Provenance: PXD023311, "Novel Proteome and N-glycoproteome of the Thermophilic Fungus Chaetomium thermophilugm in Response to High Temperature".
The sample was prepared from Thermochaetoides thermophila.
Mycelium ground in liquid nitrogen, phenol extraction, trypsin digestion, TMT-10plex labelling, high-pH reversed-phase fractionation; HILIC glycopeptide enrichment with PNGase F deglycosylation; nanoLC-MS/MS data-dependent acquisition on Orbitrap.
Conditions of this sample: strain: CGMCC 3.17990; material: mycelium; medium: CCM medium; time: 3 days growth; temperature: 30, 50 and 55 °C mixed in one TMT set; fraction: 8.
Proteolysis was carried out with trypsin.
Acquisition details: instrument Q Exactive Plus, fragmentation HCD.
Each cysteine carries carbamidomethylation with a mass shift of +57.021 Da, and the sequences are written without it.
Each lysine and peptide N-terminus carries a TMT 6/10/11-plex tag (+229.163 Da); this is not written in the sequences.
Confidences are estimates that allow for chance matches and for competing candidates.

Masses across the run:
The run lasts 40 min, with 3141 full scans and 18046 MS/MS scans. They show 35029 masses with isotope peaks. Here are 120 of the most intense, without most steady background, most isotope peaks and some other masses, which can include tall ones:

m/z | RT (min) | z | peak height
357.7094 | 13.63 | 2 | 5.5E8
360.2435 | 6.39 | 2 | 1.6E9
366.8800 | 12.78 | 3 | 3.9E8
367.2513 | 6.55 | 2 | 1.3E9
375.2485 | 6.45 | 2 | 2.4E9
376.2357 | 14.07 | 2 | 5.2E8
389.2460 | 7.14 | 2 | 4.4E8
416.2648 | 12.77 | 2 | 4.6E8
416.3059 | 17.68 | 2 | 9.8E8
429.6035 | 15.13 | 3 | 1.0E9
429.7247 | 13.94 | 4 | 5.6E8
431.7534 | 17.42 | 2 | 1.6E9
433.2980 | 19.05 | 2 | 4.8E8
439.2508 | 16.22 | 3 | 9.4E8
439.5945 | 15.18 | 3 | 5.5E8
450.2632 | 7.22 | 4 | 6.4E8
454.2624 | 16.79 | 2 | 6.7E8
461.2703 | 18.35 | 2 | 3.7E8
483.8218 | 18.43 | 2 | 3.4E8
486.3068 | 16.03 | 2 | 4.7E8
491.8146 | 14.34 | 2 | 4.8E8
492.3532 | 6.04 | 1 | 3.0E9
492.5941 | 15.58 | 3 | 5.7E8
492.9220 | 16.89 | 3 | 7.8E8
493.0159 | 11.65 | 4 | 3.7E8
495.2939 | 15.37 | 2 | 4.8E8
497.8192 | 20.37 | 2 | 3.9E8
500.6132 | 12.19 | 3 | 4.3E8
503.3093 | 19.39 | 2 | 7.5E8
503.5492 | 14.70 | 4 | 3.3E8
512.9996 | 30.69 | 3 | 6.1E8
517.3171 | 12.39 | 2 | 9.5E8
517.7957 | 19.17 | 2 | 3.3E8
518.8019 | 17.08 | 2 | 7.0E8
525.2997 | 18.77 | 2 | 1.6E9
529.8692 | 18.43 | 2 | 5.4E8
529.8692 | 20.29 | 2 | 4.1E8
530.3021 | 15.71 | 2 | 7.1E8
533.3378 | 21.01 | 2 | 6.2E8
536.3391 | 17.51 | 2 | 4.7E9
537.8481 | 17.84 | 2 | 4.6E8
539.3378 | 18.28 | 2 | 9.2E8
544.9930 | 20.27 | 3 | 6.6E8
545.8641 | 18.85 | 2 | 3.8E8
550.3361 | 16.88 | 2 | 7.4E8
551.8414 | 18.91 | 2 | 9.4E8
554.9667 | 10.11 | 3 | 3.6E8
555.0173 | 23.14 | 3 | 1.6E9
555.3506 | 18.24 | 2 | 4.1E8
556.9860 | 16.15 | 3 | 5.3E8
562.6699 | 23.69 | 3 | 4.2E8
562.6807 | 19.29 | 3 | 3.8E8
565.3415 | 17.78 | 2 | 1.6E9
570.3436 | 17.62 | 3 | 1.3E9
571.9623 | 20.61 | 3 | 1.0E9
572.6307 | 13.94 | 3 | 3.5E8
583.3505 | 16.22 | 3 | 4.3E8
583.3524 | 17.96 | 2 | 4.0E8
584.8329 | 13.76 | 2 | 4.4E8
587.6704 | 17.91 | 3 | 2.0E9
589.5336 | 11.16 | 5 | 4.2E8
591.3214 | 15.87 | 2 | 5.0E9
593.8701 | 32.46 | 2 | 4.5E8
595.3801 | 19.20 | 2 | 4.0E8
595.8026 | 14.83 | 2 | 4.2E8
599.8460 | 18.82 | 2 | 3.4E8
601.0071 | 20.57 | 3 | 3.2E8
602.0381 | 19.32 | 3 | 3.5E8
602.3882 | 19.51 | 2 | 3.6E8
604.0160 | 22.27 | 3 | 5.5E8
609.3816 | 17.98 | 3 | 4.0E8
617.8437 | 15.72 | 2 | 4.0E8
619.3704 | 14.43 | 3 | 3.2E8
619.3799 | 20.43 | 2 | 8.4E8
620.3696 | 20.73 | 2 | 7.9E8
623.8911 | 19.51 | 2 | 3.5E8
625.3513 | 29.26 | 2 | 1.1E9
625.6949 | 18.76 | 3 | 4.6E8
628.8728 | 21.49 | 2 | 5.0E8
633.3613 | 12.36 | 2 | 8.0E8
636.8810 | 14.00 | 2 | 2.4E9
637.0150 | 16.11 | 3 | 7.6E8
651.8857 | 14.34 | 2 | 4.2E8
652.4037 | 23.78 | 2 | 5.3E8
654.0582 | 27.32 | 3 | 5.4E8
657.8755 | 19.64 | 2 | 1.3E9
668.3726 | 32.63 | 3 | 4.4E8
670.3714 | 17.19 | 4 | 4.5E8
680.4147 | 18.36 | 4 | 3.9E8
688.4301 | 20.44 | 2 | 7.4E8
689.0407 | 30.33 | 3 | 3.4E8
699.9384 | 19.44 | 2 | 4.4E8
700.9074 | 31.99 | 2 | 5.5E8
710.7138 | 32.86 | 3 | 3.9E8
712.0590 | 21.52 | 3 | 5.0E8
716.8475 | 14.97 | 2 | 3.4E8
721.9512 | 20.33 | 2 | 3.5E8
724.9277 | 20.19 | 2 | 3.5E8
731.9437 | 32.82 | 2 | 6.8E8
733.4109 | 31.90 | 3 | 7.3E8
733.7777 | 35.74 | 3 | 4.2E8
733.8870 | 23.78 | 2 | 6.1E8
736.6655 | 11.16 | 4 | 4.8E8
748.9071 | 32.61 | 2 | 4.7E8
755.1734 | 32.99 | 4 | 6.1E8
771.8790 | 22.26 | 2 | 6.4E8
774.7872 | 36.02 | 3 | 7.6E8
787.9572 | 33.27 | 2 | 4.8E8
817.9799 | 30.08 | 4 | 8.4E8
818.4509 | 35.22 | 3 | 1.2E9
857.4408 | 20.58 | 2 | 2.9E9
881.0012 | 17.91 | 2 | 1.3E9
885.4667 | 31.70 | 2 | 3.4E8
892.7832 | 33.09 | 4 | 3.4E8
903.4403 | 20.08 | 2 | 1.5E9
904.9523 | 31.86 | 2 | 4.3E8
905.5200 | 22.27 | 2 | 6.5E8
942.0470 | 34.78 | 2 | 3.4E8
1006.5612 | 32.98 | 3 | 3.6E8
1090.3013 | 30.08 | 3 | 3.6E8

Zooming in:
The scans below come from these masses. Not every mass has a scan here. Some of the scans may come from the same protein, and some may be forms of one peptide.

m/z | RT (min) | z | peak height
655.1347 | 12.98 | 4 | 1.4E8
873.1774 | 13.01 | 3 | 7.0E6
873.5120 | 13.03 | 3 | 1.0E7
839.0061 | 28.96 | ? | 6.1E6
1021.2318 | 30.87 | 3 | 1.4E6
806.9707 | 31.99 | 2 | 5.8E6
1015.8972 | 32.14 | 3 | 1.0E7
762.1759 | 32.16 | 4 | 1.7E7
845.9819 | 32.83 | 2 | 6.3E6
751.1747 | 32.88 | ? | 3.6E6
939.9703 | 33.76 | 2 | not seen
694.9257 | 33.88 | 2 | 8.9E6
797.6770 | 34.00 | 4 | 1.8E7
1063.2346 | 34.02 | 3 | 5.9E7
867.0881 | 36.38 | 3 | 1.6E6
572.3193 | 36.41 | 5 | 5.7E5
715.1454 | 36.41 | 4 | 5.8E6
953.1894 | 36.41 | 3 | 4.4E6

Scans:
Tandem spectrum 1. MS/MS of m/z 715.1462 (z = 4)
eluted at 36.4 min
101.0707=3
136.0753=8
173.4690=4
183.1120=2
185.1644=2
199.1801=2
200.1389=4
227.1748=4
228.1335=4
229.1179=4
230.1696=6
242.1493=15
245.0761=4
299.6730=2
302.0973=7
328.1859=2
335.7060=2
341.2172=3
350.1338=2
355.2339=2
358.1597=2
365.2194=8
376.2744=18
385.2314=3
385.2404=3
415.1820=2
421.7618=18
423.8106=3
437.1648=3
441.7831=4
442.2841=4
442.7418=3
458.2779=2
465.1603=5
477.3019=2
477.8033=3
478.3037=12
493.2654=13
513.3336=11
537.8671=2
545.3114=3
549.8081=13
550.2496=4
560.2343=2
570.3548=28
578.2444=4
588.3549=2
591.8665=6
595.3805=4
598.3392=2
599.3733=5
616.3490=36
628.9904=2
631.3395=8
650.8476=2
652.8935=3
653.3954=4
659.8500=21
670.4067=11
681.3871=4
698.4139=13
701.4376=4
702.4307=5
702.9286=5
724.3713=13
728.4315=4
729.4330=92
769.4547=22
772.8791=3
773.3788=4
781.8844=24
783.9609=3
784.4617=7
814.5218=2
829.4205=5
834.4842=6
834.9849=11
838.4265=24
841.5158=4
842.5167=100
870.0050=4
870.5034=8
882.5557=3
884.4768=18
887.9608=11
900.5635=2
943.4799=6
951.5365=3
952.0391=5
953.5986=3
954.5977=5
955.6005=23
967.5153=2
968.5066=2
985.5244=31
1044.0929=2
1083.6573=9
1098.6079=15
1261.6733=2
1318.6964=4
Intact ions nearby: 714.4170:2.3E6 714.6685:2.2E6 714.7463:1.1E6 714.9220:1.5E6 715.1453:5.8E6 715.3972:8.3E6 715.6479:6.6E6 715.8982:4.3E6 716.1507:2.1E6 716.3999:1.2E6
Peak annotations: 376.2744 y1 | 513.3336 y2 | 570.3548 y3 | 698.4139 y4 | 769.4547 y5 | 385.2314 y5^2 | 884.4768 y6 | 442.7418 y6^2 | 985.5244 y7 | 493.2654 y7^2 | 1098.6079 y8 | 549.8081 y8^2 | 1261.6733 y9 | 631.3395 y9^2 | 1318.6964 y10 | 659.8500 y10^2 | 724.3713 y11^2 | 781.8844 y12^2 | 838.4265 y13^2 | 887.9608 y14^2 | 458.2779 b2 | 545.3114 b3 | 616.3490 b4 | 729.4330 b5 | 842.5167 b6 | 955.6005 b7 | 1083.6573 b8 | 681.3871 y4-17 | 967.5153 y7-18 | 968.5066 y7-17 | 650.8476 y10-18^2 | 772.8791 y12-18^2 | 773.3788 y12-17^2 | 829.4205 y13-18^2 | 943.4799 y15-17^2 | 598.3392 b4-18 | 588.3549 a4 | 701.4376 a5 | 814.5218 a6 | 199.1801 internal LL-28 | 200.1389 internal QV-28 | 227.1748 internal LL | 228.1335 internal QV | 229.1179 internal LD | 242.1493 internal LQ | 245.0761 internal DE | 302.0973 internal DEG | 328.1859 internal VLD | 341.2172 internal LQV | 350.1338 internal EGY | 355.2339 internal LLQ | 358.1597 internal LDE | 415.1820 internal LDEG | 465.1603 internal DEGY | 101.0707 Q immonium | 136.0753 Y immonium | 230.1696 intact tag
Sequences that fit:
  DISALLLQVLDEGYLTDAQGHK [confident, 99%]

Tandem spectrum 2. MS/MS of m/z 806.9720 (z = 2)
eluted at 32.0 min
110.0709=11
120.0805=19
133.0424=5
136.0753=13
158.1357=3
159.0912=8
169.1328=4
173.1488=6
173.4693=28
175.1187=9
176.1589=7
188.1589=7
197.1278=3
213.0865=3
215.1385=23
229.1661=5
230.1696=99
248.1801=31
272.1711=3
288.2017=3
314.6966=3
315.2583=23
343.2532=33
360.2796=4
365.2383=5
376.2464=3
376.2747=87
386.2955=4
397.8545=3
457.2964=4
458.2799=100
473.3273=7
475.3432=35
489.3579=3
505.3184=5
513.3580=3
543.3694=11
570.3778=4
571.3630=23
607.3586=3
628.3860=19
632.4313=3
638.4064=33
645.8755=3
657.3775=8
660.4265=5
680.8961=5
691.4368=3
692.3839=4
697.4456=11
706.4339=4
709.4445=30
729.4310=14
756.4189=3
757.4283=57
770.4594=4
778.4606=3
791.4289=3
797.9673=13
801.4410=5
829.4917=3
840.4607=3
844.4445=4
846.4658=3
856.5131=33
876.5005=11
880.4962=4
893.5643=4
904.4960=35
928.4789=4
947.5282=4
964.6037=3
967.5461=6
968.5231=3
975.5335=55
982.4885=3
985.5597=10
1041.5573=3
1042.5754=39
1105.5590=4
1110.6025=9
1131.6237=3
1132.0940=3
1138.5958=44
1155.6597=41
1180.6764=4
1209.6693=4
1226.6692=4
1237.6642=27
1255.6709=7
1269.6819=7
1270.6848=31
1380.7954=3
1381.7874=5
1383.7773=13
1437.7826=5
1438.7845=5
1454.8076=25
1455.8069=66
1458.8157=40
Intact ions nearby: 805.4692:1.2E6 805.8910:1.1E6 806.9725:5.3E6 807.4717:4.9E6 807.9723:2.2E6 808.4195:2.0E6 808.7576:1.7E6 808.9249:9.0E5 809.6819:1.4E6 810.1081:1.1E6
Peak annotations: 376.2747 y1 | 475.3432 y2 | 638.4064 y3 | 709.4445 y4 | 856.5131 y5 | 985.5597 y6 | 1042.5754 y7 | 1155.6597 y8 | 1270.6848 y9 | 343.2532 b1 | 458.2799 b2 | 571.3630 b3 | 628.3860 b4 | 757.4283 b5 | 904.4960 b6 | 975.5335 b7 | 1138.5958 b8 | 1237.6642 b9 | 691.4368 y4-18 | 967.5461 y6-18 | 968.5231 y6-17 | 315.2583 a1 | 543.3694 a3 | 729.4310 a5 | 876.5005 a6 | 1110.6025 a8 | 1209.6693 a9 | 797.9673 p-18^2 | 120.0805 F immonium | 136.0753 Y immonium | 230.1696 intact tag
Sequences that fit:
  LDLGEFAYVK [confident, 99%]

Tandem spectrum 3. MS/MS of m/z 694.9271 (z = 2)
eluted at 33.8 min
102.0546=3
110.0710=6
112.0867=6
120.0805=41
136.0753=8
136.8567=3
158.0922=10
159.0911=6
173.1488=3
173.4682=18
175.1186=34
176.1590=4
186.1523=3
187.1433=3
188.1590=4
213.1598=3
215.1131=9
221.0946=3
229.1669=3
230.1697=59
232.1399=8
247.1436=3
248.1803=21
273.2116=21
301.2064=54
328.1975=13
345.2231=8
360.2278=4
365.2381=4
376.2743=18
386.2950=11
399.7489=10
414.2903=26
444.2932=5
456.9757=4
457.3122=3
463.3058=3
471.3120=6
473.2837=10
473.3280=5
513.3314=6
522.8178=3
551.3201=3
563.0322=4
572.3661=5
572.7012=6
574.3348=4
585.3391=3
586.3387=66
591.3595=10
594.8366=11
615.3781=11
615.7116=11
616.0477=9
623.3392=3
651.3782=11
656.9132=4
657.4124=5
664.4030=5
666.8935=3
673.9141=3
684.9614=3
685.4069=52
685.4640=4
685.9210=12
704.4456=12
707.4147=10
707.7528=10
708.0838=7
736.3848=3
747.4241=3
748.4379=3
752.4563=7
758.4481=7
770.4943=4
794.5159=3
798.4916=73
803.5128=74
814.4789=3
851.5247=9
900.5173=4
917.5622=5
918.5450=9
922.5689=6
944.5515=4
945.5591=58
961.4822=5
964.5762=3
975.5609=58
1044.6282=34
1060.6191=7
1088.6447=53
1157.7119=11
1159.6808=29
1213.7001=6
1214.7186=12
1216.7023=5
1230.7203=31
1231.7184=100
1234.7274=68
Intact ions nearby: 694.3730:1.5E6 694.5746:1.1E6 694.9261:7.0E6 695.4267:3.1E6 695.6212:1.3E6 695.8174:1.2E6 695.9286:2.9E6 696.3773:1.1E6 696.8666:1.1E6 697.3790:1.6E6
Peak annotations: 175.1186 y1 | 232.1399 y2 | 345.2231 y3 | 444.2932 y4 | 591.3595 y5 | 704.4456 y6 | 803.5128 y7 | 918.5450 y8 | 975.5609 y9 | 1088.6447 y10 | 301.2064 b1 | 414.2903 b2 | 471.3120 b3 | 586.3387 b4 | 685.4069 b5 | 798.4916 b6 | 945.5591 b7 | 1044.6282 b8 | 1157.7119 b9 | 158.0922 y1-17 | 215.1131 y2-17 | 328.1975 y3-17 | 574.3348 y5-17 | 273.2116 a1 | 386.2950 a2 | 657.4124 a5 | 770.4943 a6 | 917.5622 a7 | 685.9210 p-18^2 | 213.1598 internal VI | 247.1436 internal FV | 360.2278 internal VIF | 112.0867 R-17 immonium | 120.0805 F immonium | 230.1697 intact tag
Sequences that fit:
  AIGDVIFVLGR [confident, 99%]

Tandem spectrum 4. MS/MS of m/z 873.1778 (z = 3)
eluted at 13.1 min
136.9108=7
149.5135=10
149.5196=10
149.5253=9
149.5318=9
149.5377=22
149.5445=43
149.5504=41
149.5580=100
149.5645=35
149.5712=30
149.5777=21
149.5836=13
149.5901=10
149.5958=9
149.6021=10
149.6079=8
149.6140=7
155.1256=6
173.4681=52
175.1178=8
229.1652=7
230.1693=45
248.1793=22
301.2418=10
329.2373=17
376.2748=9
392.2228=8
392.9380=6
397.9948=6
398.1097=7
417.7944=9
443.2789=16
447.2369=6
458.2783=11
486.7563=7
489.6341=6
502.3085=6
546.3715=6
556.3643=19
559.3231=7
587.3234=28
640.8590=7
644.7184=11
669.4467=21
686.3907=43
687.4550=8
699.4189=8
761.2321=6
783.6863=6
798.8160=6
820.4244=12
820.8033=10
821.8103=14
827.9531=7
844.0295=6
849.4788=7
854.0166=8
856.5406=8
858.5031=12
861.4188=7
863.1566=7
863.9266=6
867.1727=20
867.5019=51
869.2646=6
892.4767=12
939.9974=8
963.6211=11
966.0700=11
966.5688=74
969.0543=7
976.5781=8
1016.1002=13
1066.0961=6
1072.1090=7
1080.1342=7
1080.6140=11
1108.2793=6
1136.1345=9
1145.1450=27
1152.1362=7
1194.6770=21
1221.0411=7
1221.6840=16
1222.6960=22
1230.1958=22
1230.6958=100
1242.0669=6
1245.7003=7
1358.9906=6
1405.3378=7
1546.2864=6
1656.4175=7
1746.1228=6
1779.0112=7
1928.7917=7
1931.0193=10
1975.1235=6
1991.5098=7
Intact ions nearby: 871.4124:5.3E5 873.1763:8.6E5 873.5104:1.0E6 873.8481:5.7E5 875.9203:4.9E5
Peak annotations: 376.2748 y1 | 417.7944 y3^2 | 963.6211 y4 | 854.0166 y8^2 | 966.5688 y10^2 | 1016.1002 y11^2 | 1080.6140 y12^2 | 1145.1450 y13^2 | 329.2373 b1 | 458.2783 b2 | 587.3234 b3 | 686.3907 b4 | 827.9531 b10^2 | 892.4767 b11^2 | 1072.1090 y12-17^2 | 1136.1345 y13-18^2 | 301.2418 a1 | 559.3231 a3 | 867.1727 p-18^3 | 867.5019 p-17^3 | 230.1693 intact tag
Sequences that fit:
  VEEVPQQKEEETKK [confident, 99%]

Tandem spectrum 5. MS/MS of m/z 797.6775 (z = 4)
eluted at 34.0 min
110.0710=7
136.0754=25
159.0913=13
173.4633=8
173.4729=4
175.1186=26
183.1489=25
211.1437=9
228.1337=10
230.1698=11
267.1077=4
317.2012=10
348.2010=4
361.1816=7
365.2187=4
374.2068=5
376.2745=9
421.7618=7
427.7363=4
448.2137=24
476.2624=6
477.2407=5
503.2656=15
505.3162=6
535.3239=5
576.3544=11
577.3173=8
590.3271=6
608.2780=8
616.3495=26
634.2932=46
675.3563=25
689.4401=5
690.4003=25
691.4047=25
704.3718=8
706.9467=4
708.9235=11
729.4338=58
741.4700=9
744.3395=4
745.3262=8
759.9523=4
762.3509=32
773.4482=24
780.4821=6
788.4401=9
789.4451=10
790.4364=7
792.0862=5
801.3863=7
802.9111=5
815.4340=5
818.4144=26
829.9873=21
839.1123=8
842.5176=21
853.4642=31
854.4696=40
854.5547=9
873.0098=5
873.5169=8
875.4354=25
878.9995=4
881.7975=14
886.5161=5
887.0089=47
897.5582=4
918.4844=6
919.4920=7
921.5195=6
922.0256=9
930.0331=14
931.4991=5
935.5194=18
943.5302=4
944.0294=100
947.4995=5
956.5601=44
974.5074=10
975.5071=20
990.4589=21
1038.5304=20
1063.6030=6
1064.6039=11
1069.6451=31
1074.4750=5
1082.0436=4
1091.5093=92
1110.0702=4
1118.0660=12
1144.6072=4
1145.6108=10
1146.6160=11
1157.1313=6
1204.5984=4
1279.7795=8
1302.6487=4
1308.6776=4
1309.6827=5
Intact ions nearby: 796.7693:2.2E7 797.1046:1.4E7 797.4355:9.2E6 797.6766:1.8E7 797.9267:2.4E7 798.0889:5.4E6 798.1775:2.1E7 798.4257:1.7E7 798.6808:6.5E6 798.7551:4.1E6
Peak annotations: 175.1186 y1 | 361.1816 y3 | 448.2137 y4 | 634.2932 y5 | 762.3509 y6 | 875.4354 y7 | 990.4589 y8 | 1091.5093 y9 | 1204.5984 y10 | 503.2656 b3 | 616.3495 b4 | 729.4338 b5 | 842.5176 b6 | 956.5601 b7 | 1069.6451 b8 | 1279.7795 b10 | 708.9235 b11^2 | 773.4482 b12^2 | 829.9873 b13^2 | 887.0089 b14^2 | 944.0294 b15^2 | 1157.1313 b19^2 | 744.3395 y6-18 | 745.3262 y6-17 | 1074.4750 y9-17 | 935.5194 b15-17^2 | 183.1489 internal IP-28 | 211.1437 internal IP | 228.1337 internal LN | 267.1077 internal HE | 348.2010 internal PIH | 590.3271 internal PIHEL | 704.3718 internal PIHELN | 110.0710 H immonium | 159.0913 W immonium | 230.1698 intact tag
Sequences that fit:
  TGDLLLNIPIHELNNPITDLQWSADR [confident, 99%]

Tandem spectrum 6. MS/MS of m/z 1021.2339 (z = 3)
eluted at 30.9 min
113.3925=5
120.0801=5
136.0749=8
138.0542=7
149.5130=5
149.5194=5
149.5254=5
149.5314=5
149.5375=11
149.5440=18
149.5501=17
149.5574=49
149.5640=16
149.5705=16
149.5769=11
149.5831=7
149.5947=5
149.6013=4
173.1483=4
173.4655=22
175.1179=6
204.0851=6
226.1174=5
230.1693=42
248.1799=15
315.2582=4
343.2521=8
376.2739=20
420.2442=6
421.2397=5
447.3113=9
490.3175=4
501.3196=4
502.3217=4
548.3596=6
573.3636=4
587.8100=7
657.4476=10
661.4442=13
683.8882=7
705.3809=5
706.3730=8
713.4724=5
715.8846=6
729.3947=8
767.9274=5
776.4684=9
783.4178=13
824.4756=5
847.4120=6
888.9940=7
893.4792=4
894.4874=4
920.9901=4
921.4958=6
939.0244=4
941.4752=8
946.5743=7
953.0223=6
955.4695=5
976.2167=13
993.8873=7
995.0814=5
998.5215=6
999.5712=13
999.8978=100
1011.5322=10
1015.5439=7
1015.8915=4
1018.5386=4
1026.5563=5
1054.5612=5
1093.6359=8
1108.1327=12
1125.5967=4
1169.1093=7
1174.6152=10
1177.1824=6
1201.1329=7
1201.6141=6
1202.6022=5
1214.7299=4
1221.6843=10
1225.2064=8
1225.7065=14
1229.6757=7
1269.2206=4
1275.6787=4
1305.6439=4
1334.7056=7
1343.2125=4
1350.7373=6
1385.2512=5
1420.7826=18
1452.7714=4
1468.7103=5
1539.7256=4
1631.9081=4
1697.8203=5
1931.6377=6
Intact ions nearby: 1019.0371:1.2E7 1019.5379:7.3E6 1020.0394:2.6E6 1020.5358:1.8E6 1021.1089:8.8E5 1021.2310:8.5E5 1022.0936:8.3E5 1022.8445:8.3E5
Peak annotations: 376.2739 y1 | 447.3113 y2 | 548.3596 y3 | 661.4442 y4 | 776.4684 y5 | 946.5743 y7 | 1093.6359 y8 | 1221.6843 y9 | 1350.7373 y10 | 767.9274 y12^2 | 1631.9081 y13 | 995.0814 y14^2 | 1108.1327 y16^2 | 1229.6757 y19^2 | 847.4120 b6 | 715.8846 b9^2 | 920.9901 b13^2 | 1201.1329 b18^2 | 783.4178 b6-64 | 1334.7056 b21-18^2 | 999.8978 p-64^3 | 1015.5439 p-17^3 | 120.0801 F immonium | 230.1693 intact tag | 921.4958 b13^2 iso1
Sequences that fit:
  M(ox)NLGGEPEKPALEQFGIDLTAK [confident, 99%]

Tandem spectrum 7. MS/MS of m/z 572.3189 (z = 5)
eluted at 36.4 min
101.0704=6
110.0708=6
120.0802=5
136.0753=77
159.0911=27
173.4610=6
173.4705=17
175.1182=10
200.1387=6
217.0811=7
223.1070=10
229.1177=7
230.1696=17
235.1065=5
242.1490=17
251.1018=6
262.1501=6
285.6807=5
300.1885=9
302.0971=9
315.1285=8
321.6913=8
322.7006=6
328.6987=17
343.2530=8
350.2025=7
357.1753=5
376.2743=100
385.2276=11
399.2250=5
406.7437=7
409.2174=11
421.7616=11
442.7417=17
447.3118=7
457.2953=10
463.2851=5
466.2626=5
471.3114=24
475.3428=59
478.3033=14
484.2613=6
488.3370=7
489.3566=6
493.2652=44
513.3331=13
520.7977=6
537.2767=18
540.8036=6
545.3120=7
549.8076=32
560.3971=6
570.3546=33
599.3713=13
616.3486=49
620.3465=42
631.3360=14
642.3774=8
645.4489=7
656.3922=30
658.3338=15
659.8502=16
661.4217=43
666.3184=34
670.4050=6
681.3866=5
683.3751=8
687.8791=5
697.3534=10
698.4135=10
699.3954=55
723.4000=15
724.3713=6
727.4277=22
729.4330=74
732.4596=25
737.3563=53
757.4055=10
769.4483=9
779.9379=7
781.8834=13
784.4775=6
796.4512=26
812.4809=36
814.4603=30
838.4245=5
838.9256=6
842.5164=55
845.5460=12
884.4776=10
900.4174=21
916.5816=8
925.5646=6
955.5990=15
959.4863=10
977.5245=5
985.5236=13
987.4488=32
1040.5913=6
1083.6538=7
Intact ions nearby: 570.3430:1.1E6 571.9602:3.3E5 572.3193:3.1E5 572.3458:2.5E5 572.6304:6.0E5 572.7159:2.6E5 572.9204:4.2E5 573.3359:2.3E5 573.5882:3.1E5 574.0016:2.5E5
Same neutral mass as scan 1, at another charge and at about the same time. Recurring here: that scan's y7, y7^2, y8^2, y9^2, y10^2, y11^2, y12^2 and y13^2.
Peak annotations: 376.2743 y1 | 513.3331 y2 | 570.3546 y3 | 285.6807 y3^2 | 698.4135 y4 | 769.4483 y5 | 385.2276 y5^2 | 884.4776 y6 | 442.7417 y6^2 | 985.5236 y7 | 493.2652 y7^2 | 549.8076 y8^2 | 631.3360 y9^2 | 659.8502 y10^2 | 724.3713 y11^2 | 781.8834 y12^2 | 838.4245 y13^2 | 545.3120 b3 | 616.3486 b4 | 729.4330 b5 | 842.5164 b6 | 955.5990 b7 | 1083.6538 b8 | 681.3866 y4-17 | 484.2613 y7-18^2 | 540.8036 y8-18^2 | 302.0971 internal DEG | 315.1285 internal DAQ | 101.0704 Q immonium | 110.0708 H immonium | 136.0753 Y immonium | 230.1696 intact tag | 838.9256 y13^2 iso1
Sequences that fit:
  DISALLLQVLDEGYLTDAQGHK [confident, 99%]

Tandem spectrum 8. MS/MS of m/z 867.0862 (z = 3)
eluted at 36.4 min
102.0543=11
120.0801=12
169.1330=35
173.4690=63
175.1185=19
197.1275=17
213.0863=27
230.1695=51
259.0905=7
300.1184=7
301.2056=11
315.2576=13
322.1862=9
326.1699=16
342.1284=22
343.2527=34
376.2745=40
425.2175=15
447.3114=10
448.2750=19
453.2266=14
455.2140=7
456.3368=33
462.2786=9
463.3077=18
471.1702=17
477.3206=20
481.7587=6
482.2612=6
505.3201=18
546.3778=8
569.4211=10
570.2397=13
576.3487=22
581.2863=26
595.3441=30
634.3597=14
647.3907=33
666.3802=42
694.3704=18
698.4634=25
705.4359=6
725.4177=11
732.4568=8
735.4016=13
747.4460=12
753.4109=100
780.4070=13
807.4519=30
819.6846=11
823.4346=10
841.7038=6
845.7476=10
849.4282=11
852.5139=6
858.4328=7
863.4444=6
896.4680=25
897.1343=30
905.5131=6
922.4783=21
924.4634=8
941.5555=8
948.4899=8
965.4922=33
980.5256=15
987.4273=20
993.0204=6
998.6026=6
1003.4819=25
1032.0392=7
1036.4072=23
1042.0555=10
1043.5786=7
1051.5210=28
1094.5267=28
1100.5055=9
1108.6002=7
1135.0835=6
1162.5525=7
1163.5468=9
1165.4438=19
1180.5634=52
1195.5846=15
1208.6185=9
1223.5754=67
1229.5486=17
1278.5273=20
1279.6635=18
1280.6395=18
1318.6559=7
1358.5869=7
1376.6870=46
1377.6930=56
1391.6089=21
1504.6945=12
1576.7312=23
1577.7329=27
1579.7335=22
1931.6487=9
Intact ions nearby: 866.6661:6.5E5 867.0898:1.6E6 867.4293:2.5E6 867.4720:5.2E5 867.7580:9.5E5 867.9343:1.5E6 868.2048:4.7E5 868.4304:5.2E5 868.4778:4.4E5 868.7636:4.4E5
Peak annotations: 175.1185 y1 | 322.1862 y2 | 453.2266 y3 | 581.2863 y4 | 694.3704 y5 | 807.4519 y6 | 922.4783 y7 | 1051.5210 y8 | 1180.5634 y9 | 1376.6870 y11 | 301.2056 b1 | 448.2750 b2 | 595.3441 b3 | 666.3802 b4 | 753.4109 b5 | 965.4922 b7 | 1094.5267 b8 | 1223.5754 b9 | 1162.5525 y9-18 | 1163.5468 y9-17 | 735.4016 b5-18 | 725.4177 a5 | 1195.5846 a9 | 300.1184 internal SPD | 326.1699 internal EPV | 342.1284 internal PDE | 455.2140 internal EEPV | 471.1702 internal PDEE | 570.2397 internal PVEED | 102.0543 E immonium | 120.0801 F immonium | 230.1695 intact tag | 1377.6930 y11 iso1
Sequences that fit:
  AFFASPDEEPVEEDLIQMFR [confident, 99%]

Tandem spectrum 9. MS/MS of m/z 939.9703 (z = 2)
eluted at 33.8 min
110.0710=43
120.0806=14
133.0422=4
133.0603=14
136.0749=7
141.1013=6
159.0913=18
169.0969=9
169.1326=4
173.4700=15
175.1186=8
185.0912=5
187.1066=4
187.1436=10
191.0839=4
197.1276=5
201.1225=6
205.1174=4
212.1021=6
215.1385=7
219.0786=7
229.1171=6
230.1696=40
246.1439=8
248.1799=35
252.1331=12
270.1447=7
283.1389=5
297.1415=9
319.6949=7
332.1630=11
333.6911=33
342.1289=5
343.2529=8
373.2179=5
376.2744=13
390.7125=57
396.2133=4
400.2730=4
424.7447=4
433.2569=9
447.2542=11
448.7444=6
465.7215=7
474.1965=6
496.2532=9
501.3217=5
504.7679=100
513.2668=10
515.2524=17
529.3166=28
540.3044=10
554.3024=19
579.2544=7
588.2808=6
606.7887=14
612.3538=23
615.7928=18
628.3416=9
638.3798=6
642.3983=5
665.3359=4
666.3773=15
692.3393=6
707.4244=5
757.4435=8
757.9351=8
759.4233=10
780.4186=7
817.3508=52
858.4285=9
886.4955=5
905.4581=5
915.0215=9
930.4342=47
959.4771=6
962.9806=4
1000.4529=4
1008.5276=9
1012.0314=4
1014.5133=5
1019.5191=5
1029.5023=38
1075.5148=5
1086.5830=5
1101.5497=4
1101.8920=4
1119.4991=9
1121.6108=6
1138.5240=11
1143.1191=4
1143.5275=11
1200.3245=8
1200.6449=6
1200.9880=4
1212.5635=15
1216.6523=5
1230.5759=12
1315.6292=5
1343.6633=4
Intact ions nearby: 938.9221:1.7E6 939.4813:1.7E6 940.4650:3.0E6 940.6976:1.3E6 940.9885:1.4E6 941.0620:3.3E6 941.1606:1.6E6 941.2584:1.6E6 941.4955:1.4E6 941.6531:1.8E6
Peak annotations: 205.1174 y2 | 588.2808 b3 | 817.3508 b5 | 930.4342 b6 | 1029.5023 b7 | 1230.5759 b9 | 1343.6633 b10 | 187.1066 y2-18 | 1212.5635 b9-18 | 230.1696 intact tag
Sequences that fit:
  ENDNDIVNSIM(ox)ALSV [confident, 99%]

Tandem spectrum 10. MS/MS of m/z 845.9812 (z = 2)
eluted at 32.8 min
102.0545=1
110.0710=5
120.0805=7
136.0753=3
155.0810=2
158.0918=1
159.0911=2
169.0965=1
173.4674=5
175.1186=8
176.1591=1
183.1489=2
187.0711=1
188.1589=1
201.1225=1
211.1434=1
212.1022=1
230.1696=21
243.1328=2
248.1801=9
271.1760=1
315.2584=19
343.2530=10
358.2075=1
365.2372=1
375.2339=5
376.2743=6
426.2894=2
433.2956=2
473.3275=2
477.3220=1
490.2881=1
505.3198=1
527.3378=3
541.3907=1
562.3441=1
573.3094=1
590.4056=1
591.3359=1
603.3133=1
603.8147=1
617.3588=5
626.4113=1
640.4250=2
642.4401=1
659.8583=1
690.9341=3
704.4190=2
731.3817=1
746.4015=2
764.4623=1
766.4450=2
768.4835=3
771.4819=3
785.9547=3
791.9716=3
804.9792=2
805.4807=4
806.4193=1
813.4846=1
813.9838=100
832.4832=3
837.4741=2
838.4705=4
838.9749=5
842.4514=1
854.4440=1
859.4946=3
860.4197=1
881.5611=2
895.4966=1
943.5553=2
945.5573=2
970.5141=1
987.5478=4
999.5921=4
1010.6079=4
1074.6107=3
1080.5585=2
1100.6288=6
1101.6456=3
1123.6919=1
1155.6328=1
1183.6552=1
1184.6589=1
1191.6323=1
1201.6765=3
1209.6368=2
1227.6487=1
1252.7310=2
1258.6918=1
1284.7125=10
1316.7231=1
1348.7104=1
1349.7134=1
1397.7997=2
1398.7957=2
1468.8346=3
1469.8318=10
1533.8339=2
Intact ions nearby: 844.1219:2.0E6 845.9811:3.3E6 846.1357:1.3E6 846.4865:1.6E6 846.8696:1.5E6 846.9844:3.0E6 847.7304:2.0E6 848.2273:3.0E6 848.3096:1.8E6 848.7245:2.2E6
Peak annotations: 175.1186 y1 | 375.2339 y3 | 617.3588 y5 | 746.4015 y6 | 987.5478 y8 | 1100.6288 y9 | 1201.6765 y10 | 1348.7104 y11 | 343.2530 b1 | 490.2881 b2 | 591.3359 b3 | 704.4190 b4 | 832.4832 b5 | 945.5573 b6 | 1074.6107 b7 | 1316.7231 b9 | 158.0918 y1-17 | 271.1760 y2-17 | 358.2075 y3-17 | 842.4514 y7-17 | 970.5141 y8-17 | 1183.6552 y10-18 | 1184.6589 y10-17 | 1284.7125 y11-64 | 426.2894 b2-64 | 527.3378 b3-64 | 640.4250 b4-64 | 768.4835 b5-64 | 881.5611 b6-64 | 1010.6079 b7-64 | 1123.6919 b8-64 | 1252.7310 b9-64 | 315.2584 a1 | 813.9838 p-64^2 | 837.4741 p-17^2 | 102.0545 E immonium | 230.1696 intact tag | 1349.7134 y11 iso1
Sequences that fit:
  IM(ox)TIQIELESLR [confident, 99%]

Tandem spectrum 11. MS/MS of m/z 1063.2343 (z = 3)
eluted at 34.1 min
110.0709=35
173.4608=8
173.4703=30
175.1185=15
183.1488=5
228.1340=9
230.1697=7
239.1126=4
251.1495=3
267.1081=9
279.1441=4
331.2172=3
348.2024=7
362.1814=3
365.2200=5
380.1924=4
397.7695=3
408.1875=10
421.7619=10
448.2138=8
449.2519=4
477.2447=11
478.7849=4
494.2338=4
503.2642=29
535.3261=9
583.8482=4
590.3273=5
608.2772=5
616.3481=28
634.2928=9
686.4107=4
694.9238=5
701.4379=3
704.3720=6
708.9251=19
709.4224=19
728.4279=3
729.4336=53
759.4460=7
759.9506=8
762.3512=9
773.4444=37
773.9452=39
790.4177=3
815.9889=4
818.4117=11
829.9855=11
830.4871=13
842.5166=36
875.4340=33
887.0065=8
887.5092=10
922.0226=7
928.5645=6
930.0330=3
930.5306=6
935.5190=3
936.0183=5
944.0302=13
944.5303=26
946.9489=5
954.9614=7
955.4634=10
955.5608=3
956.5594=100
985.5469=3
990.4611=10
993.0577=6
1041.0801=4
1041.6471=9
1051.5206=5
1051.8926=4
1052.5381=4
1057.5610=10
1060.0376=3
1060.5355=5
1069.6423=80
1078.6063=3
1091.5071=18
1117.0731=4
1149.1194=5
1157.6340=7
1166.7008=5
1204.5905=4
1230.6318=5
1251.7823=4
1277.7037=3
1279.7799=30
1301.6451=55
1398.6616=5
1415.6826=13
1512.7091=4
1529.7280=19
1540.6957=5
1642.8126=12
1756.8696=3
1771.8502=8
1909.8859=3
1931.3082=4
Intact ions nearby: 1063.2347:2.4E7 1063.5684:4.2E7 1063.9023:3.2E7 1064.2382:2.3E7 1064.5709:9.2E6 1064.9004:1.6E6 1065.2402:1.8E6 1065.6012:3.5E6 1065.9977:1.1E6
The same neutral mass as scan 5, in a different charge state and at about the same time. Shared peaks include that scan's y1, y4, y5, y6, y7, y8, y9 and y10.
Peak annotations: 175.1185 y1 | 448.2138 y4 | 634.2928 y5 | 762.3512 y6 | 875.4340 y7 | 990.4611 y8 | 1091.5071 y9 | 1204.5905 y10 | 1301.6451 y11 | 1415.6826 y12 | 1529.7280 y13 | 1642.8126 y14 | 1771.8502 y15 | 954.9614 y16^2 | 1060.0376 y18^2 | 331.2172 b1 | 503.2642 b3 | 616.3481 b4 | 729.4336 b5 | 842.5166 b6 | 956.5594 b7 | 1069.6423 b8 | 1166.7008 b9 | 1279.7799 b10 | 708.9251 b11^2 | 773.4444 b12^2 | 829.9855 b13^2 | 887.0065 b14^2 | 944.0302 b15^2 | 1277.7037 b21^2 | 1398.6616 y12-17 | 1512.7091 y13-17 | 1051.5206 y18-17^2 | 935.5190 b15-17^2 | 701.4379 a5 | 928.5645 a7 | 1041.6471 a8 | 1251.7823 a10 | 1057.5610 p-17^3 | 228.1340 internal LN | 239.1126 internal HE-28 | 251.1495 internal IH | 267.1081 internal HE | 348.2024 internal PIH | 362.1814 internal IHE-18 | 380.1924 internal IHE | 477.2447 internal PIHE | 494.2338 internal HELN | 590.3273 internal PIHEL | 704.3720 internal PIHELN | 110.0709 H immonium | 230.1697 intact tag | 709.4224 b11^2 iso1 | 773.9452 b12^2 iso1 | 830.4871 b13^2 iso1 | 887.5092 b14^2 iso1 | 936.0183 b15-17^2 iso1 | 944.5303 b15^2 iso1 | 955.4634 y16^2 iso1 | 1060.5355 y18^2 iso1
Sequences that fit:
  TGDLLLNIPIHELNNPITDLQWSADR [confident, 99%]

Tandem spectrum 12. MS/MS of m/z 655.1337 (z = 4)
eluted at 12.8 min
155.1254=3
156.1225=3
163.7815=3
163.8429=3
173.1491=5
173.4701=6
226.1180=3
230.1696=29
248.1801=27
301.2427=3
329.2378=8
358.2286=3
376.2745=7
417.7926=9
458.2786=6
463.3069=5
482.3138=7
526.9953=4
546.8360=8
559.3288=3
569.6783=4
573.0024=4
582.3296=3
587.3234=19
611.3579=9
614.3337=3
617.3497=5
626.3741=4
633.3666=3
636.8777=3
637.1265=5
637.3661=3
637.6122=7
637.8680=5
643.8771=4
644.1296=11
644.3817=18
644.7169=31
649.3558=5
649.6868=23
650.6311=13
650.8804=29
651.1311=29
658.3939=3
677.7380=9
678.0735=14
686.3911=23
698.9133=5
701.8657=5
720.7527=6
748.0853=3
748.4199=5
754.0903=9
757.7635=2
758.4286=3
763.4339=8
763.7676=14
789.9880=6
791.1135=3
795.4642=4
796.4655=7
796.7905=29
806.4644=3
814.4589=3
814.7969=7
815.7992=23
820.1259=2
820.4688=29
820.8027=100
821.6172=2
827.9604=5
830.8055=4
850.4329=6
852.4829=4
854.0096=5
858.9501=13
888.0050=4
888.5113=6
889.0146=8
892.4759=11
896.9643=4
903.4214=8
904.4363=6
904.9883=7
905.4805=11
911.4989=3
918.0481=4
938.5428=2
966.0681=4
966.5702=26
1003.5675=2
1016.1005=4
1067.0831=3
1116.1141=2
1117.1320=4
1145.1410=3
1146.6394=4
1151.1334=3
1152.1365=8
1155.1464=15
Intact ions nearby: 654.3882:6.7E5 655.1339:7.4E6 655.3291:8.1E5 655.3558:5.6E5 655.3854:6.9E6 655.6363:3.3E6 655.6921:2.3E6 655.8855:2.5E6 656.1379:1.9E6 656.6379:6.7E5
The same neutral mass as scan 4, at another charge and at about the same time. The peaks in common include scan 4's b10^2, b11^2, y1, y3^2, y8^2, y10^2, y11^2 and y13^2.
Peak annotations: 376.2745 y1 | 417.7926 y3^2 | 482.3138 y4^2 | 546.8360 y5^2 | 611.3579 y6^2 | 789.9880 y7^2 | 526.9953 y7^3 | 854.0096 y8^2 | 569.6783 y8^3 | 918.0481 y9^2 | 966.5702 y10^2 | 644.7169 y10^3 | 1016.1005 y11^2 | 677.7380 y11^3 | 720.7527 y12^3 | 1145.1410 y13^2 | 763.7676 y13^3 | 329.2378 b1 | 458.2786 b2 | 587.3234 b3 | 686.3911 b4 | 911.4989 b6 | 698.9133 b8^2 | 763.4339 b9^2 | 827.9604 b10^2 | 892.4759 b11^2 | 748.0853 b13^3 | 301.2427 a1 | 559.3288 a3 | 658.3939 a4 | 650.6311 p-18^4 | 650.8804 p-17^4 | 230.1696 intact tag | 651.1311 p-17^4 iso1 | 678.0735 y11^3 iso1 | 748.4199 b13^3 iso1
Sequences that fit:
  VEEVPQQKEEETKK [confident, 99%]

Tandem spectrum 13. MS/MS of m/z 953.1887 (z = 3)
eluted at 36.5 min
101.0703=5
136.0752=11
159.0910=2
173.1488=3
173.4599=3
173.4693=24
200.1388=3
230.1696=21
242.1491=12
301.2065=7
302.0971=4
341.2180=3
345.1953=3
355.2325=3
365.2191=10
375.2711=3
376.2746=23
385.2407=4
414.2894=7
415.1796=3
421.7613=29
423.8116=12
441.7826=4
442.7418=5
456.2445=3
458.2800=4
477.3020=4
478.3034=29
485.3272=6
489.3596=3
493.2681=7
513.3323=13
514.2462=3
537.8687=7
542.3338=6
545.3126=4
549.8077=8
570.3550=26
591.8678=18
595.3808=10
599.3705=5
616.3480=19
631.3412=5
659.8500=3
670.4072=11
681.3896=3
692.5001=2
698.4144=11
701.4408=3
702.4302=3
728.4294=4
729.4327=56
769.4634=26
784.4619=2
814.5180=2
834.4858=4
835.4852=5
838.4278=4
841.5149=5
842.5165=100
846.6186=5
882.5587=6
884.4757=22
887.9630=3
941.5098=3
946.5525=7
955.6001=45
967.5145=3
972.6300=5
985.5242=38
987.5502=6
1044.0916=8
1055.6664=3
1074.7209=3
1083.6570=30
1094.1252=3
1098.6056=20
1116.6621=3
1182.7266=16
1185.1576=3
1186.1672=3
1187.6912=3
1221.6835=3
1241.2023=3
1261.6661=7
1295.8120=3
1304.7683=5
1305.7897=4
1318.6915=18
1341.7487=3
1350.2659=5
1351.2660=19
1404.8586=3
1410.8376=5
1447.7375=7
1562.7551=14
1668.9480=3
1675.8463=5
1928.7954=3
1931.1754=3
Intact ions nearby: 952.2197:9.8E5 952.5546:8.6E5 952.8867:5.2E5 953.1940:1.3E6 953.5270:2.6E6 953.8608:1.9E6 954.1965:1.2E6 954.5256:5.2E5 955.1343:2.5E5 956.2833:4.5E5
Same neutral mass as scan 1, in a different charge state and at about the same time. The peaks in common include that scan's y8, y8^2, y9, y9^2, y10, y10^2, y13^2 and y14^2.
Peak annotations: 376.2746 y1 | 513.3323 y2 | 570.3550 y3 | 698.4144 y4 | 884.4757 y6 | 442.7418 y6^2 | 985.5242 y7 | 493.2681 y7^2 | 1098.6056 y8 | 549.8077 y8^2 | 1261.6661 y9 | 631.3412 y9^2 | 1318.6915 y10 | 659.8500 y10^2 | 1447.7375 y11 | 1562.7551 y12 | 1675.8463 y13 | 838.4278 y13^2 | 887.9630 y14^2 | 345.1953 b1 | 458.2800 b2 | 545.3126 b3 | 616.3480 b4 | 729.4327 b5 | 842.5165 b6 | 955.6001 b7 | 1083.6570 b8 | 1182.7266 b9 | 1295.8120 b10 | 1410.8376 b11 | 681.3896 y4-17 | 967.5145 y7-18 | 701.4408 a5 | 814.5180 a6 | 1055.6664 a8 | 242.1491 internal LQ | 302.0971 internal DEG | 341.2180 internal LQV | 355.2325 internal LLQ | 385.2407 internal ISAL | 415.1796 internal LDEG | 456.2445 internal QVLD | 101.0703 Q immonium | 136.0752 Y immonium | 230.1696 intact tag
Sequences that fit:
  DISALLLQVLDEGYLTDAQGHK [confident, 99%]

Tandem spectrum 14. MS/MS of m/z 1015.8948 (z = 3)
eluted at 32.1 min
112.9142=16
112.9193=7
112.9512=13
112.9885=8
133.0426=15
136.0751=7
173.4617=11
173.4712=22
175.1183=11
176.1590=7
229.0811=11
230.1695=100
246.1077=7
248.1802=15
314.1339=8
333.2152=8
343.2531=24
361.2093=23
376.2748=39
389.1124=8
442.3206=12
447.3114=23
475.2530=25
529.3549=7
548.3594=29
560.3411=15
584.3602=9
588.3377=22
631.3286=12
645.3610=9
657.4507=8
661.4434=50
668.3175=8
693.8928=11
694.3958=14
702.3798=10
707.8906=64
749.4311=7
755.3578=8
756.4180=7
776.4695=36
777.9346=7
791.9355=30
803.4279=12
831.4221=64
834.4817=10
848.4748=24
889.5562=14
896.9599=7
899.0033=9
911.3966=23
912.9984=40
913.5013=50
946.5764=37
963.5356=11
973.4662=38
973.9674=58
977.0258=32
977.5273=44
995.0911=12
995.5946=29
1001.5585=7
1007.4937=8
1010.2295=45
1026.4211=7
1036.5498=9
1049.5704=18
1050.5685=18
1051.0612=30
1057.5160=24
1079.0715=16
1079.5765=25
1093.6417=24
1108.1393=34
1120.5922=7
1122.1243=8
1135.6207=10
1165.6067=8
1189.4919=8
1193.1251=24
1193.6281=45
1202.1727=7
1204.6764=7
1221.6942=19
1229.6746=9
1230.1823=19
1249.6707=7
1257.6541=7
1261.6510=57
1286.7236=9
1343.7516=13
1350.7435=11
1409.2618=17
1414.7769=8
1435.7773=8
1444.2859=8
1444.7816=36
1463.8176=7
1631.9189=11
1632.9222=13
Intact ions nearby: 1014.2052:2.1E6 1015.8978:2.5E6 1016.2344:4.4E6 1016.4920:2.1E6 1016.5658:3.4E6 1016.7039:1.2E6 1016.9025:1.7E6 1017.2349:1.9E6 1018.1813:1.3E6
Compared with scan 6, the neutral mass is about 16.02 Da lighter. Recurring here: scan 6's y7, y8, y9, y10, y13, y14^2, y16^2 and y19^2. Moved by the same mass, divided by the ion's charge: scan 6's b9^2 to 707.8906, b13^2 to 912.9984, b18^2 to 1193.1251.
Peak annotations: 376.2748 y1 | 447.3114 y2 | 548.3594 y3 | 661.4434 y4 | 776.4695 y5 | 889.5562 y6 | 946.5764 y7 | 1093.6417 y8 | 1221.6942 y9 | 1350.7435 y10 | 1463.8176 y11 | 1631.9189 y13 | 995.0911 y14^2 | 1108.1393 y16^2 | 1229.6746 y19^2 | 361.2093 b1 | 475.2530 b2 | 588.3377 b3 | 645.3610 b4 | 702.3798 b5 | 831.4221 b6 | 1057.5160 b8 | 1414.7769 b9 | 707.8906 b9^2 | 756.4180 b10^2 | 791.9355 b11^2 | 848.4748 b12^2 | 912.9984 b13^2 | 977.0258 b14^2 | 1050.5685 b15^2 | 1079.0715 b16^2 | 1135.6207 b17^2 | 1193.1251 b18^2 | 1249.6707 b19^2 | 1204.6764 y9-17 | 333.2152 a1 | 560.3411 a3 | 803.4279 a6 | 1010.2295 p-17^3 | 584.3602 internal PEK | 230.1695 intact tag | 913.5013 b13^2 iso1 | 977.5273 b14^2 iso1 | 1051.0612 b15^2 iso1 | 1079.5765 b16^2 iso1 | 1193.6281 b18^2 iso1 | 1230.1823 y19^2 iso1 | 1632.9222 y13 iso1
Sequences that fit:
  MNLGGEPEKPALEQFGIDLTAK [confident, 99%]

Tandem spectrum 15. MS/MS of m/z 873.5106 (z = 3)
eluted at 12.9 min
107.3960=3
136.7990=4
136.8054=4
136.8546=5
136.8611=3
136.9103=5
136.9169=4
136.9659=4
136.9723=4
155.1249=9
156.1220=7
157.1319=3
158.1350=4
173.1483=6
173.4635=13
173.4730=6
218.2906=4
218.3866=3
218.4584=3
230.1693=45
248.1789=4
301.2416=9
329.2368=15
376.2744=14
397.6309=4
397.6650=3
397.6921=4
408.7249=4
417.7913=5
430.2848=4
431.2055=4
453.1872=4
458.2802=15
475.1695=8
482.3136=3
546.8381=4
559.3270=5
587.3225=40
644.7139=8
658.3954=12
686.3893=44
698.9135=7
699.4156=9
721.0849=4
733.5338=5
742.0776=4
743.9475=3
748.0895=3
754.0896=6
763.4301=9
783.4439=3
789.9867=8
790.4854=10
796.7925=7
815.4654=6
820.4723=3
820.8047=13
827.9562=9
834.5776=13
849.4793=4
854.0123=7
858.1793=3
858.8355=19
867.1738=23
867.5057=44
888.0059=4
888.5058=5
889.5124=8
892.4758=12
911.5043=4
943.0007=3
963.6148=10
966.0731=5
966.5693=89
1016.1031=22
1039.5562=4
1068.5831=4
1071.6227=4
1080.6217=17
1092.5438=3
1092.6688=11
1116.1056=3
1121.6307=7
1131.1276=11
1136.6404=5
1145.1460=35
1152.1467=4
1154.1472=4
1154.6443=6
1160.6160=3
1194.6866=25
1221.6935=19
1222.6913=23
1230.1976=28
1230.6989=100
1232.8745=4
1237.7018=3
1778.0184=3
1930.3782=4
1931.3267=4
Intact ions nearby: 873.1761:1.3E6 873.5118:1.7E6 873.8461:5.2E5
Peak annotations: 376.2744 y1 | 733.5338 y2 | 834.5776 y3 | 417.7913 y3^2 | 963.6148 y4 | 482.3136 y4^2 | 1092.6688 y5 | 546.8381 y5^2 | 1221.6935 y6 | 789.9867 y7^2 | 854.0123 y8^2 | 966.5693 y10^2 | 1016.1031 y11^2 | 1080.6217 y12^2 | 1145.1460 y13^2 | 329.2368 b1 | 458.2802 b2 | 587.3225 b3 | 686.3893 b4 | 783.4439 b5 | 911.5043 b6 | 1039.5562 b7 | 698.9135 b8^2 | 763.4301 b9^2 | 827.9562 b10^2 | 892.4758 b11^2 | 943.0007 b12^2 | 1121.6307 b13^2 | 1071.6227 y12-18^2 | 1136.6404 y13-17^2 | 301.2416 a1 | 430.2848 a2 | 559.3270 a3 | 658.3954 a4 | 867.1738 p-18^3 | 867.5057 p-17^3 | 230.1693 intact tag | 699.4156 b8^2 iso1 | 790.4854 y7^2 iso1 | 1222.6913 y6 iso1
Sequences that fit:
  VEEVPQQKEEETKK selected as M+1 [confident, 99%]

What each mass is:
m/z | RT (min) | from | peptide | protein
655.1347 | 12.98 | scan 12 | VEEVPQQKEEETKK | Nascent polypeptide-associated complex subunit alpha (G0S1Q9)
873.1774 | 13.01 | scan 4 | VEEVPQQKEEETKK | Nascent polypeptide-associated complex subunit alpha (G0S1Q9)
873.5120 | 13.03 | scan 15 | VEEVPQQKEEETKK selected as M+1 | Nascent polypeptide-associated complex subunit alpha (G0S1Q9)
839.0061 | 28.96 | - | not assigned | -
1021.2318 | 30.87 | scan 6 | M(ox)NLGGEPEKPALEQFGIDLTAK | Putative heat shock protein (G0SCQ6)
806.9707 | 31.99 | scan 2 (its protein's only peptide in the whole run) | LDLGEFAYVK | 5'-deoxynucleotidase (G0S7B9) (rests on one peptide)
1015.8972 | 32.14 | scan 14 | MNLGGEPEKPALEQFGIDLTAK | Putative heat shock protein (G0SCQ6)
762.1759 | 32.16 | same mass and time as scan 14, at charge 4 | MNLGGEPEKPALEQFGIDLTAK | Putative heat shock protein (G0SCQ6)
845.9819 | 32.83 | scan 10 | IM(ox)TIQIELESLR | Putative heat shock protein (G0SCQ6)
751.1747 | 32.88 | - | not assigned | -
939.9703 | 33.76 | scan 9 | ENDNDIVNSIM(ox)ALSV | Nascent polypeptide-associated complex subunit alpha (G0S1Q9)
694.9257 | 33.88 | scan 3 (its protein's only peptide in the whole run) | AIGDVIFVLGR | Uncharacterized protein (G0S9F7) (rests on one peptide)
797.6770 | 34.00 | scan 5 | TGDLLLNIPIHELNNPITDLQWSADR | TIF34
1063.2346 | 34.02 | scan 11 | TGDLLLNIPIHELNNPITDLQWSADR | TIF34
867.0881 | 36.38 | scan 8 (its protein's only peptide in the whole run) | AFFASPDEEPVEEDLIQMFR | tRNA a64-2'-o-ribosylphosphate transferase-like protein (G0SGB8) (rests on one peptide)
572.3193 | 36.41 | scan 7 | DISALLLQVLDEGYLTDAQGHK | Putative heat shock protein (G0SCQ6)
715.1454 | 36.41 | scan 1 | DISALLLQVLDEGYLTDAQGHK | Putative heat shock protein (G0SCQ6)
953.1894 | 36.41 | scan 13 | DISALLLQVLDEGYLTDAQGHK | Putative heat shock protein (G0SCQ6)

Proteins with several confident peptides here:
- Scans 1, 6, 7, 10, 13 and 14: 3 peptides of Putative heat shock protein (CTHT_0058070, G0SCQ6, Chaetomium thermophilum). These scans cover residues 72-93, 340-351 and 605-626 of its 802 residues.
- Scans 4, 9, 12 and 15: 2 peptides of Nascent polypeptide-associated complex subunit alpha (CTHT_0014480, G0S1Q9, Chaetomium thermophilum). These scans cover residues 6-19 and 188-202 of its 202 residues.